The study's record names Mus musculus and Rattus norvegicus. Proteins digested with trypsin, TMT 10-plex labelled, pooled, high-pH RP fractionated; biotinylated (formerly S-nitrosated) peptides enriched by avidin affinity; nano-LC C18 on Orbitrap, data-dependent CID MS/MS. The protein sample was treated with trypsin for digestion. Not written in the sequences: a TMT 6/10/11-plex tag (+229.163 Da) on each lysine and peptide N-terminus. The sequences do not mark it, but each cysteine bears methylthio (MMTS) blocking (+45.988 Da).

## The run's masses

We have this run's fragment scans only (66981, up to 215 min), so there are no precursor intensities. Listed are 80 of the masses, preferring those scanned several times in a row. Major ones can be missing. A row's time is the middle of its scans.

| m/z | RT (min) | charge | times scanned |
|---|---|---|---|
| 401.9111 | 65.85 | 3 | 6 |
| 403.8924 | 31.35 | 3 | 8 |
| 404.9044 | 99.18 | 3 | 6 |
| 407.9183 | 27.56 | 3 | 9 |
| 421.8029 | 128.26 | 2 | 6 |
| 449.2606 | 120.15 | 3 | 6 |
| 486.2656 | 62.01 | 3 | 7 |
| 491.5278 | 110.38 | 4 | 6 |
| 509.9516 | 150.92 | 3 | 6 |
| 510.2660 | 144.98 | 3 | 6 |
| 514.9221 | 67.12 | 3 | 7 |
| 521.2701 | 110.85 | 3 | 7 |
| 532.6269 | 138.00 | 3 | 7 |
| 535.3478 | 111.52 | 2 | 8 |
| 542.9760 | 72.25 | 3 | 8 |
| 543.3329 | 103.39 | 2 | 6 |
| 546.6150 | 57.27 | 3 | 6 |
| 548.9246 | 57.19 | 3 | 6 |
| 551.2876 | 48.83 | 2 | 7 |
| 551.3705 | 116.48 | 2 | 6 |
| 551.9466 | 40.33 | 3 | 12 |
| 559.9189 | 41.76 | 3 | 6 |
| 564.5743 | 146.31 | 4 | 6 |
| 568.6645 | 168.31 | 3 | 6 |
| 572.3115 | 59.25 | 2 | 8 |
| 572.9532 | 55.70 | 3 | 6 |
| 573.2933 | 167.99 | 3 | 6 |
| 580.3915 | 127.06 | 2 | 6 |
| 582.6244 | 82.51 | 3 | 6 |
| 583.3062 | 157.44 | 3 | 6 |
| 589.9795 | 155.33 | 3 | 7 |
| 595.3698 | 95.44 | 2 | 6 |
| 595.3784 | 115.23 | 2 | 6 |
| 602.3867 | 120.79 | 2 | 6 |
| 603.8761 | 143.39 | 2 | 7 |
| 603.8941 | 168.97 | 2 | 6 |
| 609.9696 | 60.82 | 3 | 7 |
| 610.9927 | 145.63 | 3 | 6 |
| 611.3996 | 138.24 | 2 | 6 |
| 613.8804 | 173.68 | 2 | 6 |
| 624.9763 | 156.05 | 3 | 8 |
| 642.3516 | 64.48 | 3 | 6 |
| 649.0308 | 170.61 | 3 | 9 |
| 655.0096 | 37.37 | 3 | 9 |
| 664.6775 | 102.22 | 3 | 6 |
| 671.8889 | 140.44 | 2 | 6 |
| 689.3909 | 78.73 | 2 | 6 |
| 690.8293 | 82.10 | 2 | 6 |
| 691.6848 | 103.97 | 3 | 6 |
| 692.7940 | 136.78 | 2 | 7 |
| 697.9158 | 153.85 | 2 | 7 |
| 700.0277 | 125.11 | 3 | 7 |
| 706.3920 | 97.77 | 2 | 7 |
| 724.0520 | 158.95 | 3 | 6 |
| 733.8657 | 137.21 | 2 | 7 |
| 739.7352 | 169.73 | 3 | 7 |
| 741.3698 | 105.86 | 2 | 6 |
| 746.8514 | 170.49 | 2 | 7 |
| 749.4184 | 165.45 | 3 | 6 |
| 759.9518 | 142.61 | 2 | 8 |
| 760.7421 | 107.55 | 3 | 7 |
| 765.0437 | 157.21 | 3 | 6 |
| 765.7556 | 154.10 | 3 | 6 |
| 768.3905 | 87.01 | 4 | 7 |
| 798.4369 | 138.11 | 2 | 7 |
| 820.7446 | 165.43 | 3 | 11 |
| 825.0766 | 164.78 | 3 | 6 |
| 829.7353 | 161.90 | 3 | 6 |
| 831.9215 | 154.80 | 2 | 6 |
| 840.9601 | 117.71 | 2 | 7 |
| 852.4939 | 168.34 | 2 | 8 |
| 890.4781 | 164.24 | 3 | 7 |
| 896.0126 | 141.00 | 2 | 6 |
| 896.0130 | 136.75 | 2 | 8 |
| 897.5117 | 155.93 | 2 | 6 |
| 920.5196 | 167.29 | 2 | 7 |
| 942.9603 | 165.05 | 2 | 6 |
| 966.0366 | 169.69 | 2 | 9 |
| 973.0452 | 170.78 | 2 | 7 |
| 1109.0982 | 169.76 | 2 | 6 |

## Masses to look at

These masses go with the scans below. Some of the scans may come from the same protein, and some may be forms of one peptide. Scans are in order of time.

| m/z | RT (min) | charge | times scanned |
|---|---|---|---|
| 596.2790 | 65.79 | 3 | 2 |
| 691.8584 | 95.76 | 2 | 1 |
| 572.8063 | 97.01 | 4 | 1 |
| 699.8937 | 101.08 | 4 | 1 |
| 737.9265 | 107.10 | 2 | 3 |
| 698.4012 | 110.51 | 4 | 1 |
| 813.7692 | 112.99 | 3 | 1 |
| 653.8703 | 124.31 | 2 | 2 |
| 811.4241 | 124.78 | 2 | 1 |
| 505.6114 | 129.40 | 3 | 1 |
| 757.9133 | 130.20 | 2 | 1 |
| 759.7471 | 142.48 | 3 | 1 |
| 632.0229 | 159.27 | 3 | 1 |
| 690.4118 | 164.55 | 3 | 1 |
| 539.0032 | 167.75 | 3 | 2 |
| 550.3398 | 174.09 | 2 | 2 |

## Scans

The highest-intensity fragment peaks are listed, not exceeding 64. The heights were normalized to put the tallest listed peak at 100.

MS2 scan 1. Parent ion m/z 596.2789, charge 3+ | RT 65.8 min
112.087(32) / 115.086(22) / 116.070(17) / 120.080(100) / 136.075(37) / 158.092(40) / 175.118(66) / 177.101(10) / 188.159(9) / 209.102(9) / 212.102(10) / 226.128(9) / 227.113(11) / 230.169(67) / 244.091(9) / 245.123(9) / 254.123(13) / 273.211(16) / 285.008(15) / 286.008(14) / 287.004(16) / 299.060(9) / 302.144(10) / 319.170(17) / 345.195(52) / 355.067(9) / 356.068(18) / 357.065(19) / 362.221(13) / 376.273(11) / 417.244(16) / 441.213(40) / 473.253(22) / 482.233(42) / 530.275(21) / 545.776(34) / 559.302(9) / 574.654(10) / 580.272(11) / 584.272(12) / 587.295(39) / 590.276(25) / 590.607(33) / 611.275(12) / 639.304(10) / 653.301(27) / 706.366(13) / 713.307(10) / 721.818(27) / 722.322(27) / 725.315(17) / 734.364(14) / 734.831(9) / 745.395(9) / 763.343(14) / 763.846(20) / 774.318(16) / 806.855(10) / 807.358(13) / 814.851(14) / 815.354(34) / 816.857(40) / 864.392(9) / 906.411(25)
Fragment annotation:
ion	m/z
y1 +R	175.12
y3 +GS	319.17
y4 +Y	482.23
y5 +E	611.28
y6 +N	725.32
y7^2 +R	441.21
y13^2	721.82
b1 +D	345.20
b2 +Q	473.25
b3 +G	530.28
b4 +G	587.30
b5 +F	734.36
b7 +GD	906.41
b10^2 +RNE	653.30
b11^2 +Y	734.83
b12^2 +G	763.34
b13^2 +S	806.86
y1-NH3	158.09
y2-NH3	245.12
y3-NH3	302.14
y7-NH3	864.39
y13-NH3^2	713.31
b9-NH3^2	580.27
a4	559.30
a5	706.37
prec-H2O^3	590.28
prec-NH3^3	590.61
internal NE	244.09
Imm-R-NH3	112.09
Imm-F	120.08
Imm-Y	136.08
tag ion	230.17
y13^2 M+1	722.32
b12^2 M+1	763.85
b13^2 M+1	807.36
First choice: DQGGFGDRNEYGSR 99%
From: Far upstream element-binding protein 2 (Khsrp, Q99PF5, Rattus norvegicus)

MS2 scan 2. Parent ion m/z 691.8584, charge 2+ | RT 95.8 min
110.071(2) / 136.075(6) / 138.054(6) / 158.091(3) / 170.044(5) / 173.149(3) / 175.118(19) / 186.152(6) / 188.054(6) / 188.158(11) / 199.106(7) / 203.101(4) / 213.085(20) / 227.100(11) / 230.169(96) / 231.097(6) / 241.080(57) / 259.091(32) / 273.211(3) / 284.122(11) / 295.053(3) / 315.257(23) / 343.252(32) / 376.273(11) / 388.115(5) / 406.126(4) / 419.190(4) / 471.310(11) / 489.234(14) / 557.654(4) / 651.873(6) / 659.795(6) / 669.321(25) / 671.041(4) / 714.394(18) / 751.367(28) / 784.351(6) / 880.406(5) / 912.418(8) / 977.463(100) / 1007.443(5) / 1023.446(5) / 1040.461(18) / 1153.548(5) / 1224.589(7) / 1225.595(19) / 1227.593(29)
Fragment annotation:
ion	m/z
y1 +K	376.27
y4 +SGC	669.32
y5 +D	784.35
y7 +QQ	1040.46
b1 +I	343.25
b2 +Q	471.31
b4 +QD	714.39
b7 +SGC	1007.44
y7-NH3	1023.45
a1	315.26
tag ion	230.17
First choice: IQQDSGCK 99%
From: Far upstream element-binding protein 2 (Khsrp, Q99PF5, Rattus norvegicus)

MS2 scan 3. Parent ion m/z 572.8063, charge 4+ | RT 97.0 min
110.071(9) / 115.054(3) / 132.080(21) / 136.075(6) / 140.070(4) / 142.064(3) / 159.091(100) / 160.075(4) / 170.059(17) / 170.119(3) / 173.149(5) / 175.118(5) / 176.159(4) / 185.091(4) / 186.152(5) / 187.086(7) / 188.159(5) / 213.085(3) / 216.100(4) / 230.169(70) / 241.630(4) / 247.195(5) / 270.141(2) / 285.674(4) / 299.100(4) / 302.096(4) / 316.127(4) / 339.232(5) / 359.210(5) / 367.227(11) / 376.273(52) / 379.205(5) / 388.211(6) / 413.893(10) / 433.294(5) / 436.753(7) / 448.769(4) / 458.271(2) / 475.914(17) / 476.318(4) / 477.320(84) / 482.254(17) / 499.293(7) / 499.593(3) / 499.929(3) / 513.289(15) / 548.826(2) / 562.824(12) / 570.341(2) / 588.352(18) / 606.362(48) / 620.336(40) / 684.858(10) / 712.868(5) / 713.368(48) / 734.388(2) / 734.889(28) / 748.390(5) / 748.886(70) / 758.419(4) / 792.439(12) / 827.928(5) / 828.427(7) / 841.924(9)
Fragment annotation:
ion	m/z
y1 +K	376.27
y2 +T	477.32
y3 +E	606.36
y4 +W	792.44
b1 +H	367.23
b2 +D	482.25
b2^2	241.63
b3^2 +G	270.14
b4^2 +K	448.77
b5^2 +E	513.29
b6^2 +V	562.82
b7^2 +D	620.34
b7^3	413.89
b8^2 +E	684.86
b9^2 +G	713.37
b9^3	475.91
b10^2 +A	748.89
b10^3	499.59
b11^2 +W	841.92
y3-H2O	588.35
y4-NH3^2	388.21
a1	339.23
internal DEG	302.10
internal WE	316.13
Imm-H	110.07
Imm-W	159.09
tag ion	230.17
b10^3 M+1	499.93
First choice: HDGKEVDEGAWETK 99%
From: Protein LYRIC (Mtdh, Q9Z1W6, Rattus norvegicus)

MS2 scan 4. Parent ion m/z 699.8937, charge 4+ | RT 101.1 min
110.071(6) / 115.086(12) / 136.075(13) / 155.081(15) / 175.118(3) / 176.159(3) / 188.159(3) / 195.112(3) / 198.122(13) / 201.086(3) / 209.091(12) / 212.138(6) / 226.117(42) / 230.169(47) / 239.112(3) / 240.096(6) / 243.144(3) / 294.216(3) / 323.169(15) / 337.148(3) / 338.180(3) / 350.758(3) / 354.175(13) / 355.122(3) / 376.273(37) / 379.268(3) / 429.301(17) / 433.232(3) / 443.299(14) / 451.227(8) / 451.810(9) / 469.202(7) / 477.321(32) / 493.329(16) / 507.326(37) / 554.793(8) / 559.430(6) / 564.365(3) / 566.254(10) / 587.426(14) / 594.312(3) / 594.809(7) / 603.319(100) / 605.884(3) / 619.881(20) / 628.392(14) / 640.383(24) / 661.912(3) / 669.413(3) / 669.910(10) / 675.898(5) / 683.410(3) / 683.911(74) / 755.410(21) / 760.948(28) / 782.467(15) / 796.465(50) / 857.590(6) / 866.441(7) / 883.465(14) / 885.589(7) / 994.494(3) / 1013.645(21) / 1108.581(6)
Fragment annotation:
ion	m/z
y1 +K	376.27
y2 +T	477.32
y3 +Y	640.38
y4 +D	755.41
y5 +Q	883.47
y7 +PQ	1108.58
y7^2	554.79
y8^2 +P	603.32
b1 +K	587.43
b1^2	294.22
b2^2 +I	350.76
b3^2 +G	379.27
b4 +Q	885.59
b4^2	443.30
b5 +Q	1013.65
b5^2	507.33
b7^2 +PQ	619.88
b8^2 +Q	683.91
b10^2 +PG	760.95
b11^2 +A	796.47
y5-NH3	866.44
y5-H2O^2	433.23
y6-NH3	994.49
y8-H2O^2	594.31
y8-NH3^2	594.81
a1	559.43
a4	857.59
internal PG	155.08
internal PP	195.11
internal QP-CO	198.12
internal QP	226.12
internal PPQ	323.17
internal QQP	354.18
internal PQQP	451.23
internal PQQD	469.20
internal PPQQD	566.25
Imm-Y	136.08
tag ion	230.17
First choice: KIGQQPQQPGAPPQQDYTK 99%
From: Far upstream element-binding protein 2 (Khsrp, Q99PF5, Rattus norvegicus)

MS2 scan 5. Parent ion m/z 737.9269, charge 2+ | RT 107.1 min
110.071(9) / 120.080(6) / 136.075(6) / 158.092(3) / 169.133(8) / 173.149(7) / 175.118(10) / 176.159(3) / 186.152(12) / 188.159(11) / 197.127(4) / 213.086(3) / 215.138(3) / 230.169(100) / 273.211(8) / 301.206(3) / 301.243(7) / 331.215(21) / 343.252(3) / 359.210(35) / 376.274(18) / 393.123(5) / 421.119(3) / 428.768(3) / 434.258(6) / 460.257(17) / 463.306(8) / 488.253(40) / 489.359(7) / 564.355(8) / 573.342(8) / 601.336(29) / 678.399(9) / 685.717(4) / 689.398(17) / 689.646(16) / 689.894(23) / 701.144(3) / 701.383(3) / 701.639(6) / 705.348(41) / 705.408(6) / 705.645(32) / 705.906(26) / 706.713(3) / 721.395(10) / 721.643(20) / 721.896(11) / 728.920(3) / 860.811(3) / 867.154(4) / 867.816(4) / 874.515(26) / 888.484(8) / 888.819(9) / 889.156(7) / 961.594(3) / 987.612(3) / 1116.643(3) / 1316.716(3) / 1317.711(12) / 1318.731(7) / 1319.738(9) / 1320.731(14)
Fragment annotation:
ion	m/z
y1 +K	376.27
y2 +S	463.31
y3 +T	564.36
y4 +N	678.40
y6 +PV	874.52
y8 +EL	1116.64
b1 +E	359.21
b2 +E	488.25
b3 +L	601.34
a1	331.22
a2	460.26
a3	573.34
prec-H2O^2	728.92
tag ion	230.17
First choice: EELPVNTSK 99%
From: Protein LYRIC (Mtdh, Q9Z1W6, Rattus norvegicus)

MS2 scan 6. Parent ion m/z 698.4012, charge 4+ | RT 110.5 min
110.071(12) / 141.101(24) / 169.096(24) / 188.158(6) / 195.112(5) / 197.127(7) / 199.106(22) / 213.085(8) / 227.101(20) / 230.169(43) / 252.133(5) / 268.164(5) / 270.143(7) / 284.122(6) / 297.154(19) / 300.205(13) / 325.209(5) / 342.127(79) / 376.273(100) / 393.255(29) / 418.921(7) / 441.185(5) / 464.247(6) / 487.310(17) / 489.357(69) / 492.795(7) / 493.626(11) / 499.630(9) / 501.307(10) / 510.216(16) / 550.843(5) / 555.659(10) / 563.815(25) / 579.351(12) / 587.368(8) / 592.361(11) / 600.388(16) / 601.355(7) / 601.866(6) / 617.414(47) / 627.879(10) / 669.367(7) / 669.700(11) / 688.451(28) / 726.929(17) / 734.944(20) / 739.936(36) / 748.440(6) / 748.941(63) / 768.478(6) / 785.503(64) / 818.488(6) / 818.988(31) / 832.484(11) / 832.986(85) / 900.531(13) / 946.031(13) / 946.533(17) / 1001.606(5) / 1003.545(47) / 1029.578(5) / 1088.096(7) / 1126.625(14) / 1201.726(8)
Fragment annotation:
ion	m/z
y1 +K	376.27
y2 +L	489.36
y3 +Q	617.41
y4 +A	688.45
y5 +P	785.50
y5^2	393.26
y6 +D	900.53
y7 +E	1029.58
y8 +P	1126.63
y8^2	563.82
b4	1001.61
b4^2	501.31
b5^2 +V	550.84
b6 +T	1201.73
b9^2 +PPT	748.94
b9^3	499.63
b11^2 +PA	832.99
b11^3	555.66
b13^2 +PE	946.03
b14^2 +D	1003.55
b14^3	669.37
y3-NH3	600.39
y5-NH3	768.48
b4-NH3^2	492.80
b6-H2O^2	592.36
b9-H2O^2	739.94
internal PA-CO	141.10
internal PA	169.10
internal PP	195.11
internal TP	199.11
internal DP	213.09
internal PE	227.10
internal TPA-H2O	252.13
internal TPA	270.14
internal DPA	284.12
internal PAQ	297.15
internal PED	342.13
internal PPTPA	464.25
internal PAPED	510.22
tag ion	230.17
b14^3 M+1	669.70
b13^2 M+1	946.53
First choice: KREEVTPPTPAPEDPAQLK 99%
From: Protein LYRIC (Mtdh, Q9Z1W6, Rattus norvegicus)

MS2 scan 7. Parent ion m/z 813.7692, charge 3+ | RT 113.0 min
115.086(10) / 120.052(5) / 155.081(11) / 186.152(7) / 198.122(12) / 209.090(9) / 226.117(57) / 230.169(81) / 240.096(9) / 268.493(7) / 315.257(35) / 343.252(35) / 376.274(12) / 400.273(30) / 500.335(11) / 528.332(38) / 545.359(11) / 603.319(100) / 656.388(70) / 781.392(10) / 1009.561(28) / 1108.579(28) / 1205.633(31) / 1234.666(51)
Against scan 4, this peptide measures about 357.26 Da lighter. The peaks in common include that scan's y1, y7 and y8^2. Moved by the same mass: scan 4's b4 to 528.33 (b3 here), b5 to 656.39 (b4 here).
Fragment annotation:
ion	m/z
y1 +K	376.27
y7	1108.58
y8 +P	1205.63
y8^2	603.32
b1 +I	343.25
b2 +G	400.27
b3 +Q	528.33
b4 +Q	656.39
b7 +PQQ	1009.56
b10 +PGA	1234.67
a1	315.26
a3	500.34
internal PG	155.08
internal QP-CO	198.12
internal QP	226.12
tag ion	230.17
First choice: IGQQPQQPGAPPQQDYTK 90%
From: Far upstream element-binding protein 2 (Khsrp, Q99PF5, Rattus norvegicus)

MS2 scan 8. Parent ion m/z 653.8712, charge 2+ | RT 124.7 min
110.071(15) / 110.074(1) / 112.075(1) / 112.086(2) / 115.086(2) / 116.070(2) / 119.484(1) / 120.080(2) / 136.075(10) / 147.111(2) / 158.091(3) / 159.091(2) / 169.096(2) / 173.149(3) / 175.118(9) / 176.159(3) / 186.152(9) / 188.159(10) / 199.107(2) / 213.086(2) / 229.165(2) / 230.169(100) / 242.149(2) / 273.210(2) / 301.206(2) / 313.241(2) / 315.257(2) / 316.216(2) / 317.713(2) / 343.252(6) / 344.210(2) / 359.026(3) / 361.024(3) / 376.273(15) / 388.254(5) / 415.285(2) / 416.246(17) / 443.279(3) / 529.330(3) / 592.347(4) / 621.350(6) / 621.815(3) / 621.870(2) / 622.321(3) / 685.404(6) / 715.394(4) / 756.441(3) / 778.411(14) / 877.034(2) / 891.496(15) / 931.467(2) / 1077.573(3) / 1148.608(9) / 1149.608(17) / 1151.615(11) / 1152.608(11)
Fragment annotation:
ion	m/z
y1 +K	376.27
y3 +SE	592.35
y5 +GE	778.41
y6 +L	891.50
b1 +W	416.25
b2 +L	529.33
b4 +GE	715.39
b6 +SE	931.47
a1	388.25
Imm-W	159.09
tag ion	230.17
First choice: WLGESEK 85%
From: Vacuolar protein sorting-associated protein 4A (Vps4a, Q793F9, Rattus norvegicus) (or a close relative)

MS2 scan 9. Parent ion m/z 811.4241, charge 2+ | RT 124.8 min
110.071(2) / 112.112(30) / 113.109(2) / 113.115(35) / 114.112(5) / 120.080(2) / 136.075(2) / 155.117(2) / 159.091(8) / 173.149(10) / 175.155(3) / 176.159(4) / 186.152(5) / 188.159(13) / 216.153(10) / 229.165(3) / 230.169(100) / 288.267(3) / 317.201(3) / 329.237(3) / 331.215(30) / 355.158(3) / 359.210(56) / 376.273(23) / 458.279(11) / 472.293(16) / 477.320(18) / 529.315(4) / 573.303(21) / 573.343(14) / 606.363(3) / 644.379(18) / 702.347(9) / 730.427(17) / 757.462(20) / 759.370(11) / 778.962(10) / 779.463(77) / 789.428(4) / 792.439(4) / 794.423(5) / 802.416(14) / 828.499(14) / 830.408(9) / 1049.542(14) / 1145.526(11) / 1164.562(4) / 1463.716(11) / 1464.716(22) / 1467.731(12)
Relative to scan 3, this peptide measures about 666.36 Da lighter. Shared peaks include scan 3's y1, y2, y3 and y4.
Fragment annotation:
ion	m/z
y1 +K	376.27
y2 +T	477.32
y3 +E	606.36
y4 +W	792.44
y7 +EGA	1049.54
y8 +D	1164.56
b1 +E	359.21
b2 +V	458.28
b3 +D	573.30
b4 +E	702.35
b5 +G	759.37
b6 +A	830.41
b8 +WE	1145.53
a1	331.22
prec-H2O^2	802.42
Imm-W	159.09
tag ion	230.17
First choice: EVDEGAWETK 99%
From: Protein LYRIC (Mtdh, Q9Z1W6, Rattus norvegicus)

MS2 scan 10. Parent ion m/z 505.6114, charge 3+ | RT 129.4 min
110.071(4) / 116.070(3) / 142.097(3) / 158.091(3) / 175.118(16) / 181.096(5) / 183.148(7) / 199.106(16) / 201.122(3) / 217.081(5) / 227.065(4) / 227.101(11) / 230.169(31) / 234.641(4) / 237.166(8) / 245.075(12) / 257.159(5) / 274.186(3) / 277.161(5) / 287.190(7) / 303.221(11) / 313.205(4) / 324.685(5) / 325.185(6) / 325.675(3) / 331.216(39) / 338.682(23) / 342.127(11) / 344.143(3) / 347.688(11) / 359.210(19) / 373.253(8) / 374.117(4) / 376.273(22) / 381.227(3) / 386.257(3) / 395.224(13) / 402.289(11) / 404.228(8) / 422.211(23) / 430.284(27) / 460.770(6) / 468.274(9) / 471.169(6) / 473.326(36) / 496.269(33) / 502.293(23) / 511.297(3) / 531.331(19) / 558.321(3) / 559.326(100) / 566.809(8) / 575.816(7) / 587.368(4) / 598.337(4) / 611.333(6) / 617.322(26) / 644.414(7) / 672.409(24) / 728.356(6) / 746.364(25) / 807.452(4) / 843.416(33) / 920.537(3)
Fragment annotation:
ion	m/z
y1 +R	175.12
y2 +V	274.19
y3 +V	373.25
y4 +E	502.29
y5 +D	617.32
y6 +E	746.36
y7 +P	843.42
y7^2	422.21
b1 +T	331.22
b2 +V	430.28
b3 +E	559.33
b4 +I	672.41
y1-NH3	158.09
y2-NH3	257.16
y6-H2O	728.36
a1	303.22
a2	402.29
a3	531.33
a4	644.41
internal PE-CO	199.11
internal ED-CO	217.08
internal ED-H2O	227.07
internal PE	227.10
internal ED	245.08
internal PED	342.13
internal DEV	344.14
internal EDE	374.12
internal PEDE	471.17
tag ion	230.17
First choice: TVEIPEDEVVR 99%
From: Protein LYRIC (Mtdh, Q9Z1W6, Rattus norvegicus)

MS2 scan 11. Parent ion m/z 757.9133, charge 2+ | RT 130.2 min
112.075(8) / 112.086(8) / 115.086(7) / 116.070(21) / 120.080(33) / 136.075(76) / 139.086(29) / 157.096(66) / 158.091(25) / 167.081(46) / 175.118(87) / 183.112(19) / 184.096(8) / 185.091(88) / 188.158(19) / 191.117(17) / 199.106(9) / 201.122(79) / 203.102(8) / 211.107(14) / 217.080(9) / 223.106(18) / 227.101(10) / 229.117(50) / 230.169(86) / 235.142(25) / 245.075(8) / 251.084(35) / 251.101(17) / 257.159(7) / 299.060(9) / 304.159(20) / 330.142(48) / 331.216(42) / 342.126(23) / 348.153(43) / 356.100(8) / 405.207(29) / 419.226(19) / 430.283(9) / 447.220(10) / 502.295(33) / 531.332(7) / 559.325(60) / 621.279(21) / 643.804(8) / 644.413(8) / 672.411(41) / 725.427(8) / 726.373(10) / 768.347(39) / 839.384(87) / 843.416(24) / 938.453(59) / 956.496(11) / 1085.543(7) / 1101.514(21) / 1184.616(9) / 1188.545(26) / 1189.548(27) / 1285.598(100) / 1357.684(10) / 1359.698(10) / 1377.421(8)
The same neutral mass as scan 10, at another charge. Recurring here: that scan's b1, b2, b3, b4, y1, y4 and y7.
Fragment annotation:
ion	m/z
y1 +R	175.12
y4 +EVV	502.30
y7 +PED	843.42
y8 +I	956.50
y9 +E	1085.54
y10 +V	1184.62
b1 +T	331.22
b2 +V	430.28
b3 +E	559.33
b4 +I	672.41
y1-NH3	158.09
y2-NH3	257.16
a3	531.33
a4	644.41
Imm-R-NH3	112.09
tag ion	230.17
First choice: TVEIPEDEVVR 99%
From: Protein LYRIC (Mtdh, Q9Z1W6, Rattus norvegicus)

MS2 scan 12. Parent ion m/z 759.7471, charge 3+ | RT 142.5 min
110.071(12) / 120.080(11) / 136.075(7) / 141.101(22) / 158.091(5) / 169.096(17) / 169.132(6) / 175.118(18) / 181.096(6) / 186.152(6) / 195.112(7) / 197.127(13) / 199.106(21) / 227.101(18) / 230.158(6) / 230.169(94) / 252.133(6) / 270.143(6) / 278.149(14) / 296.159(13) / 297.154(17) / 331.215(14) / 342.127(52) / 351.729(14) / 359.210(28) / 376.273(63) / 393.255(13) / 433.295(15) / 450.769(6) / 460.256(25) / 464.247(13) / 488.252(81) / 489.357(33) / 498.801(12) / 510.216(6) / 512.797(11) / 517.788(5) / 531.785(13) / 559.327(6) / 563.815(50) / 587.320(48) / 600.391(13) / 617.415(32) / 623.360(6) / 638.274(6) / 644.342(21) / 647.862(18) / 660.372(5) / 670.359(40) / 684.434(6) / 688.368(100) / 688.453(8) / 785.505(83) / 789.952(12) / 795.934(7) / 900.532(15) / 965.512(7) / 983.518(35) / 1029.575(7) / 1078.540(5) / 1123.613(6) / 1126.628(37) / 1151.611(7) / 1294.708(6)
Against scan 6, the neutral mass is about 513.36 Da lighter. Recurring here: scan 6's y3, y4, y5, y5^2, y6, y7, y8 and y8^2. Moved by the same mass: scan 6's b4 to 488.25 (b2 here), b6 to 688.37 (b4 here).
Fragment annotation:
ion	m/z
y1 +K	376.27
y2 +L	489.36
y3 +Q	617.42
y4 +A	688.45
y5 +P	785.51
y5^2	393.26
y6 +D	900.53
y6^2	450.77
y7 +E	1029.58
y8 +P	1126.63
y8^2	563.82
y10 +PA	1294.71
y10^2	647.86
b1 +E	359.21
b2 +E	488.25
b3 +V	587.32
b4 +T	688.37
b7 +PPT	983.52
b9 +PA	1151.61
y3-NH3	600.39
b4-H2O	670.36
b7-H2O	965.51
a1	331.22
a2	460.26
a3	559.33
a4	660.37
a9	1123.61
internal PA-CO	141.10
internal PA	169.10
internal TP-H2O	181.10
internal PP	195.11
internal TP	199.11
internal PE	227.10
internal TPA-H2O	252.13
internal TPA	270.14
internal TPP-H2O	278.15
internal TPP	296.16
internal PAQ	297.15
internal PED	342.13
internal PPTPA	464.25
internal PAPED	510.22
internal PEDPAQ	638.27
tag ion	230.17
First choice: EEVTPPTPAPEDPAQLK 99%
From: Protein LYRIC (Mtdh, Q9Z1W6, Rattus norvegicus)

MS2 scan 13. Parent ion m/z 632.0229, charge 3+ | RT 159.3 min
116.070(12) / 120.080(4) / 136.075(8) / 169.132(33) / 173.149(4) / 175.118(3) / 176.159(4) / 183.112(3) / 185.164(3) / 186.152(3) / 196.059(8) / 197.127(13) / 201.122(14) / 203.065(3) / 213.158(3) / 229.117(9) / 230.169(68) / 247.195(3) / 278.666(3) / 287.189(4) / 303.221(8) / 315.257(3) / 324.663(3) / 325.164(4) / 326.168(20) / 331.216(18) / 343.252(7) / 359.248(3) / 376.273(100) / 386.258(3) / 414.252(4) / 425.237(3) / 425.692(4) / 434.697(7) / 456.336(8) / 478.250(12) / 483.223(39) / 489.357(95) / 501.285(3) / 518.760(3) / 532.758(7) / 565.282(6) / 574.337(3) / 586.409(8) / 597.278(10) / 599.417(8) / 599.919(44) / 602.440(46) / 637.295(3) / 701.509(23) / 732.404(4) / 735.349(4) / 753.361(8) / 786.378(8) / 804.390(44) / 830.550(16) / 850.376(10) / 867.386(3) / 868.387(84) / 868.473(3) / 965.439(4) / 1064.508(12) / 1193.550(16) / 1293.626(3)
Fragment annotation:
ion	m/z
y1 +K	376.27
y2 +I	489.36
y3 +L	602.44
y4 +V	701.51
y5 +E	830.55
b1 +T	331.22
b2 +M(ox)	478.25
b3 +S	565.28
b5 +TS	753.36
b6 +D	868.39
b7 +P	965.44
b8 +V	1064.51
b9 +E	1193.55
y1-NH3	359.25
b2-CH4SO	414.25
b3-CH4SO	501.29
b5-H2O	735.35
b6-CH4SO	804.39
b6-H2O	850.38
a1	303.22
internal PV-CO	169.13
internal VL-CO	185.16
internal PV	197.13
internal VE-CO	201.12
internal SD	203.07
internal VL	213.16
internal VE	229.12
internal PVE	326.17
internal PVEV	425.24
tag ion	230.17
First choice: TM(ox)STSDPVEVLIK 99%
From: Protein LYRIC (Mtdh, Q9Z1W6, Rattus norvegicus)

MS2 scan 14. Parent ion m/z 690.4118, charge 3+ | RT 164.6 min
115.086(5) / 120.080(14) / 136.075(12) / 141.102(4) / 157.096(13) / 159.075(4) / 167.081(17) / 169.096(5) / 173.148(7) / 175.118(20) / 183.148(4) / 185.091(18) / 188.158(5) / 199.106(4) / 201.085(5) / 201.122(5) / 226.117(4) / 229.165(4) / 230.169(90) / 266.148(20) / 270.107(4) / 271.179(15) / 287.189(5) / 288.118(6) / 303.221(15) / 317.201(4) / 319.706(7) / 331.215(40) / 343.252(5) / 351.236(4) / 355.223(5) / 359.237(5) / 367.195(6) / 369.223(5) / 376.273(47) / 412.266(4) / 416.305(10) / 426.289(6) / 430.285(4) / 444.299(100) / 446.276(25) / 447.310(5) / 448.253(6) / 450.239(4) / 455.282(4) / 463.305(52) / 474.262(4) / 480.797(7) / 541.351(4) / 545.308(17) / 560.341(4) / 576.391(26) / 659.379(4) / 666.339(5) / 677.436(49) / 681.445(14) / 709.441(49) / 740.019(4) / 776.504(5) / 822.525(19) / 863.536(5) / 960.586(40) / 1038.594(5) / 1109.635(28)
Fragment annotation:
ion	m/z
y1 +K	376.27
y2 +S	463.31
y3 +L	576.39
y4 +T	677.44
y5 +V	776.50
y6 +S	863.54
y7 +P	960.59
y7^2	480.80
b1 +T	331.22
b2 +L	444.30
b3 +P	541.35
b5 +PA	709.44
b6 +I	822.53
b9 +SAE	1109.64
y2-NH3	446.28
b2-H2O	426.29
a1	303.22
a2	416.31
a5	681.45
internal PA-CO	141.10
internal PS-CO	157.10
internal SA	159.08
internal PS-H2O	167.08
internal PA	169.10
internal PS	185.09
internal AE	201.09
internal IS	201.12
internal PPA	266.15
internal SAE-H2O	270.11
internal SAE	288.12
tag ion	230.17
First choice: TLPPAISAEPSVTLSK 99%
From: Protein LYRIC (Mtdh, Q9Z1W6, Rattus norvegicus)

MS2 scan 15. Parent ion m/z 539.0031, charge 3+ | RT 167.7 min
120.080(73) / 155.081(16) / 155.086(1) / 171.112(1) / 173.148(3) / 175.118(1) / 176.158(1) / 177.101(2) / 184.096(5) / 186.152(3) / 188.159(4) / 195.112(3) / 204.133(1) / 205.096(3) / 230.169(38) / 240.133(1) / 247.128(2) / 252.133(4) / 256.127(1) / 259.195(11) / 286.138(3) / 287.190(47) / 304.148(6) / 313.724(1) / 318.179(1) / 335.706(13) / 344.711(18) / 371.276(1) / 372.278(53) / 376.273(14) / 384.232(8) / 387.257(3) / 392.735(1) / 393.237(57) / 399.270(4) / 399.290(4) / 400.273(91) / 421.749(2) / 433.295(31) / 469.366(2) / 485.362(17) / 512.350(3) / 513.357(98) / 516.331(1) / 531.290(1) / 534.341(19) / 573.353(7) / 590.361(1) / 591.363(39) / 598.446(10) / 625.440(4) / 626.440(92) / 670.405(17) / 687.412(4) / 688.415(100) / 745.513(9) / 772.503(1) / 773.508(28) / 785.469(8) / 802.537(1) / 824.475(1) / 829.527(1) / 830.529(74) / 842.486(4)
Fragment annotation:
ion	m/z
y1 +K	376.27
y2 +G	433.30
y3 +T	534.34
y4 +G	591.36
y5 +P	688.42
y5^2	344.71
y6 +P	785.47
y6^2	393.24
y7 +G	842.49
y7^2	421.75
b1 +G	287.19
b2 +I	400.27
b3 +L	513.36
b4 +L	626.44
b5 +F	773.51
b6 +G	830.53
y3-H2O	516.33
y4-H2O	573.35
y5-H2O	670.41
y5-H2O^2	335.71
y6-H2O^2	384.23
y7-H2O	824.48
a1	259.20
a2	372.28
a3	485.36
a4	598.45
a5	745.51
a6	802.54
internal GP	155.08
internal FG-CO	177.10
internal PP	195.11
internal FG	205.10
internal GPP	252.13
internal PGT	256.13
internal LFG	318.18
Imm-F	120.08
tag ion	230.17
First choice: GILLFGPPGTGK 99%
From: Vacuolar protein sorting-associated protein 4A (Vps4a, Q793F9, Rattus norvegicus) (or a close relative)

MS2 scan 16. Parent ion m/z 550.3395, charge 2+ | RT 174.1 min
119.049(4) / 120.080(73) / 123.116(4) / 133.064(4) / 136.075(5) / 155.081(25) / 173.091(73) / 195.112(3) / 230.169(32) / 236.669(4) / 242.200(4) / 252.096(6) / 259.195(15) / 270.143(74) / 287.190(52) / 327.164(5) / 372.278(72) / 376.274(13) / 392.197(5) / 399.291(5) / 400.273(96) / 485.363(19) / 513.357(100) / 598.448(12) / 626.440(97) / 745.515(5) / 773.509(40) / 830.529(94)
Fragment annotation:
ion	m/z
y2 +PG	173.09
y3 +P	270.14
y4 +G	327.16
b1 +G	287.19
b2 +I	400.27
b3 +L	513.36
b4 +L	626.44
b5 +F	773.51
b6 +G	830.53
y2-H2O	155.08
a1	259.20
a2	372.28
a3	485.36
a4	598.45
a5	745.52
internal PP	195.11
Imm-F	120.08
tag ion	230.17
First choice: GILLFGPPG 50% / GLLLFGPPG 50%
The I/L forms fit the peaks equally well.
From: Vacuolar protein sorting-associated protein 4A (Vps4a, Q793F9, Rattus norvegicus) (or a close relative)

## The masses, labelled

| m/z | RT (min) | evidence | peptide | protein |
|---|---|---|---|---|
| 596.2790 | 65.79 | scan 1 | DQGGFGDRNEYGSR | Khsrp |
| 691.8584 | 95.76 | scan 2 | IQQDSGCK | Khsrp |
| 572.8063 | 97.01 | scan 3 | HDGKEVDEGAWETK | Mtdh |
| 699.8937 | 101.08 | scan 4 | KIGQQPQQPGAPPQQDYTK | Khsrp |
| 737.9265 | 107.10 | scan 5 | EELPVNTSK | Mtdh |
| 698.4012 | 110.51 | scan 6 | KREEVTPPTPAPEDPAQLK | Mtdh |
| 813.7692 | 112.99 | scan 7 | IGQQPQQPGAPPQQDYTK | Khsrp |
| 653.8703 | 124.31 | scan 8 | WLGESEK | Vps4a (or a close relative) |
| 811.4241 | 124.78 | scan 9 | EVDEGAWETK | Mtdh |
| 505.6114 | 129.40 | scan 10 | TVEIPEDEVVR | Mtdh |
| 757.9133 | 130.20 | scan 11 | TVEIPEDEVVR | Mtdh |
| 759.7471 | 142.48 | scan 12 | EEVTPPTPAPEDPAQLK | Mtdh |
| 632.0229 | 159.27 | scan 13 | TM(ox)STSDPVEVLIK | Mtdh |
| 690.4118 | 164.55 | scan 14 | TLPPAISAEPSVTLSK | Mtdh |
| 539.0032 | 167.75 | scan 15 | GILLFGPPGTGK | Vps4a (or a close relative) |
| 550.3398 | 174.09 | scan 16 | GILLFGPPG (I or L uncertain) | Vps4a (or a close relative) |

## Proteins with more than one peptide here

- Scans 1, 2, 4 and 7: 4 peptides of Far upstream element-binding protein 2 (Khsrp, Q99PF5, Rattus norvegicus). These scans cover residues 171-178, 308-321 and 629-647 of its 721 residues.
- Scans 3, 5, 6, 9, 10, 11, 12, 13 and 14: 8 peptides of Protein LYRIC (Mtdh, Q9Z1W6, Rattus norvegicus). These scans cover residues 88-106, 131-141, 181-194, 470-478, 491-503 and 510-525 of its 581 residues.
- Scans 8, 15 and 16: 3 peptides of Vacuolar protein sorting-associated protein 4A (Vps4a, Q793F9, Rattus norvegicus). These scans cover residues 162-173 and 201-207 of its 437 residues. Each could also come from a close relative.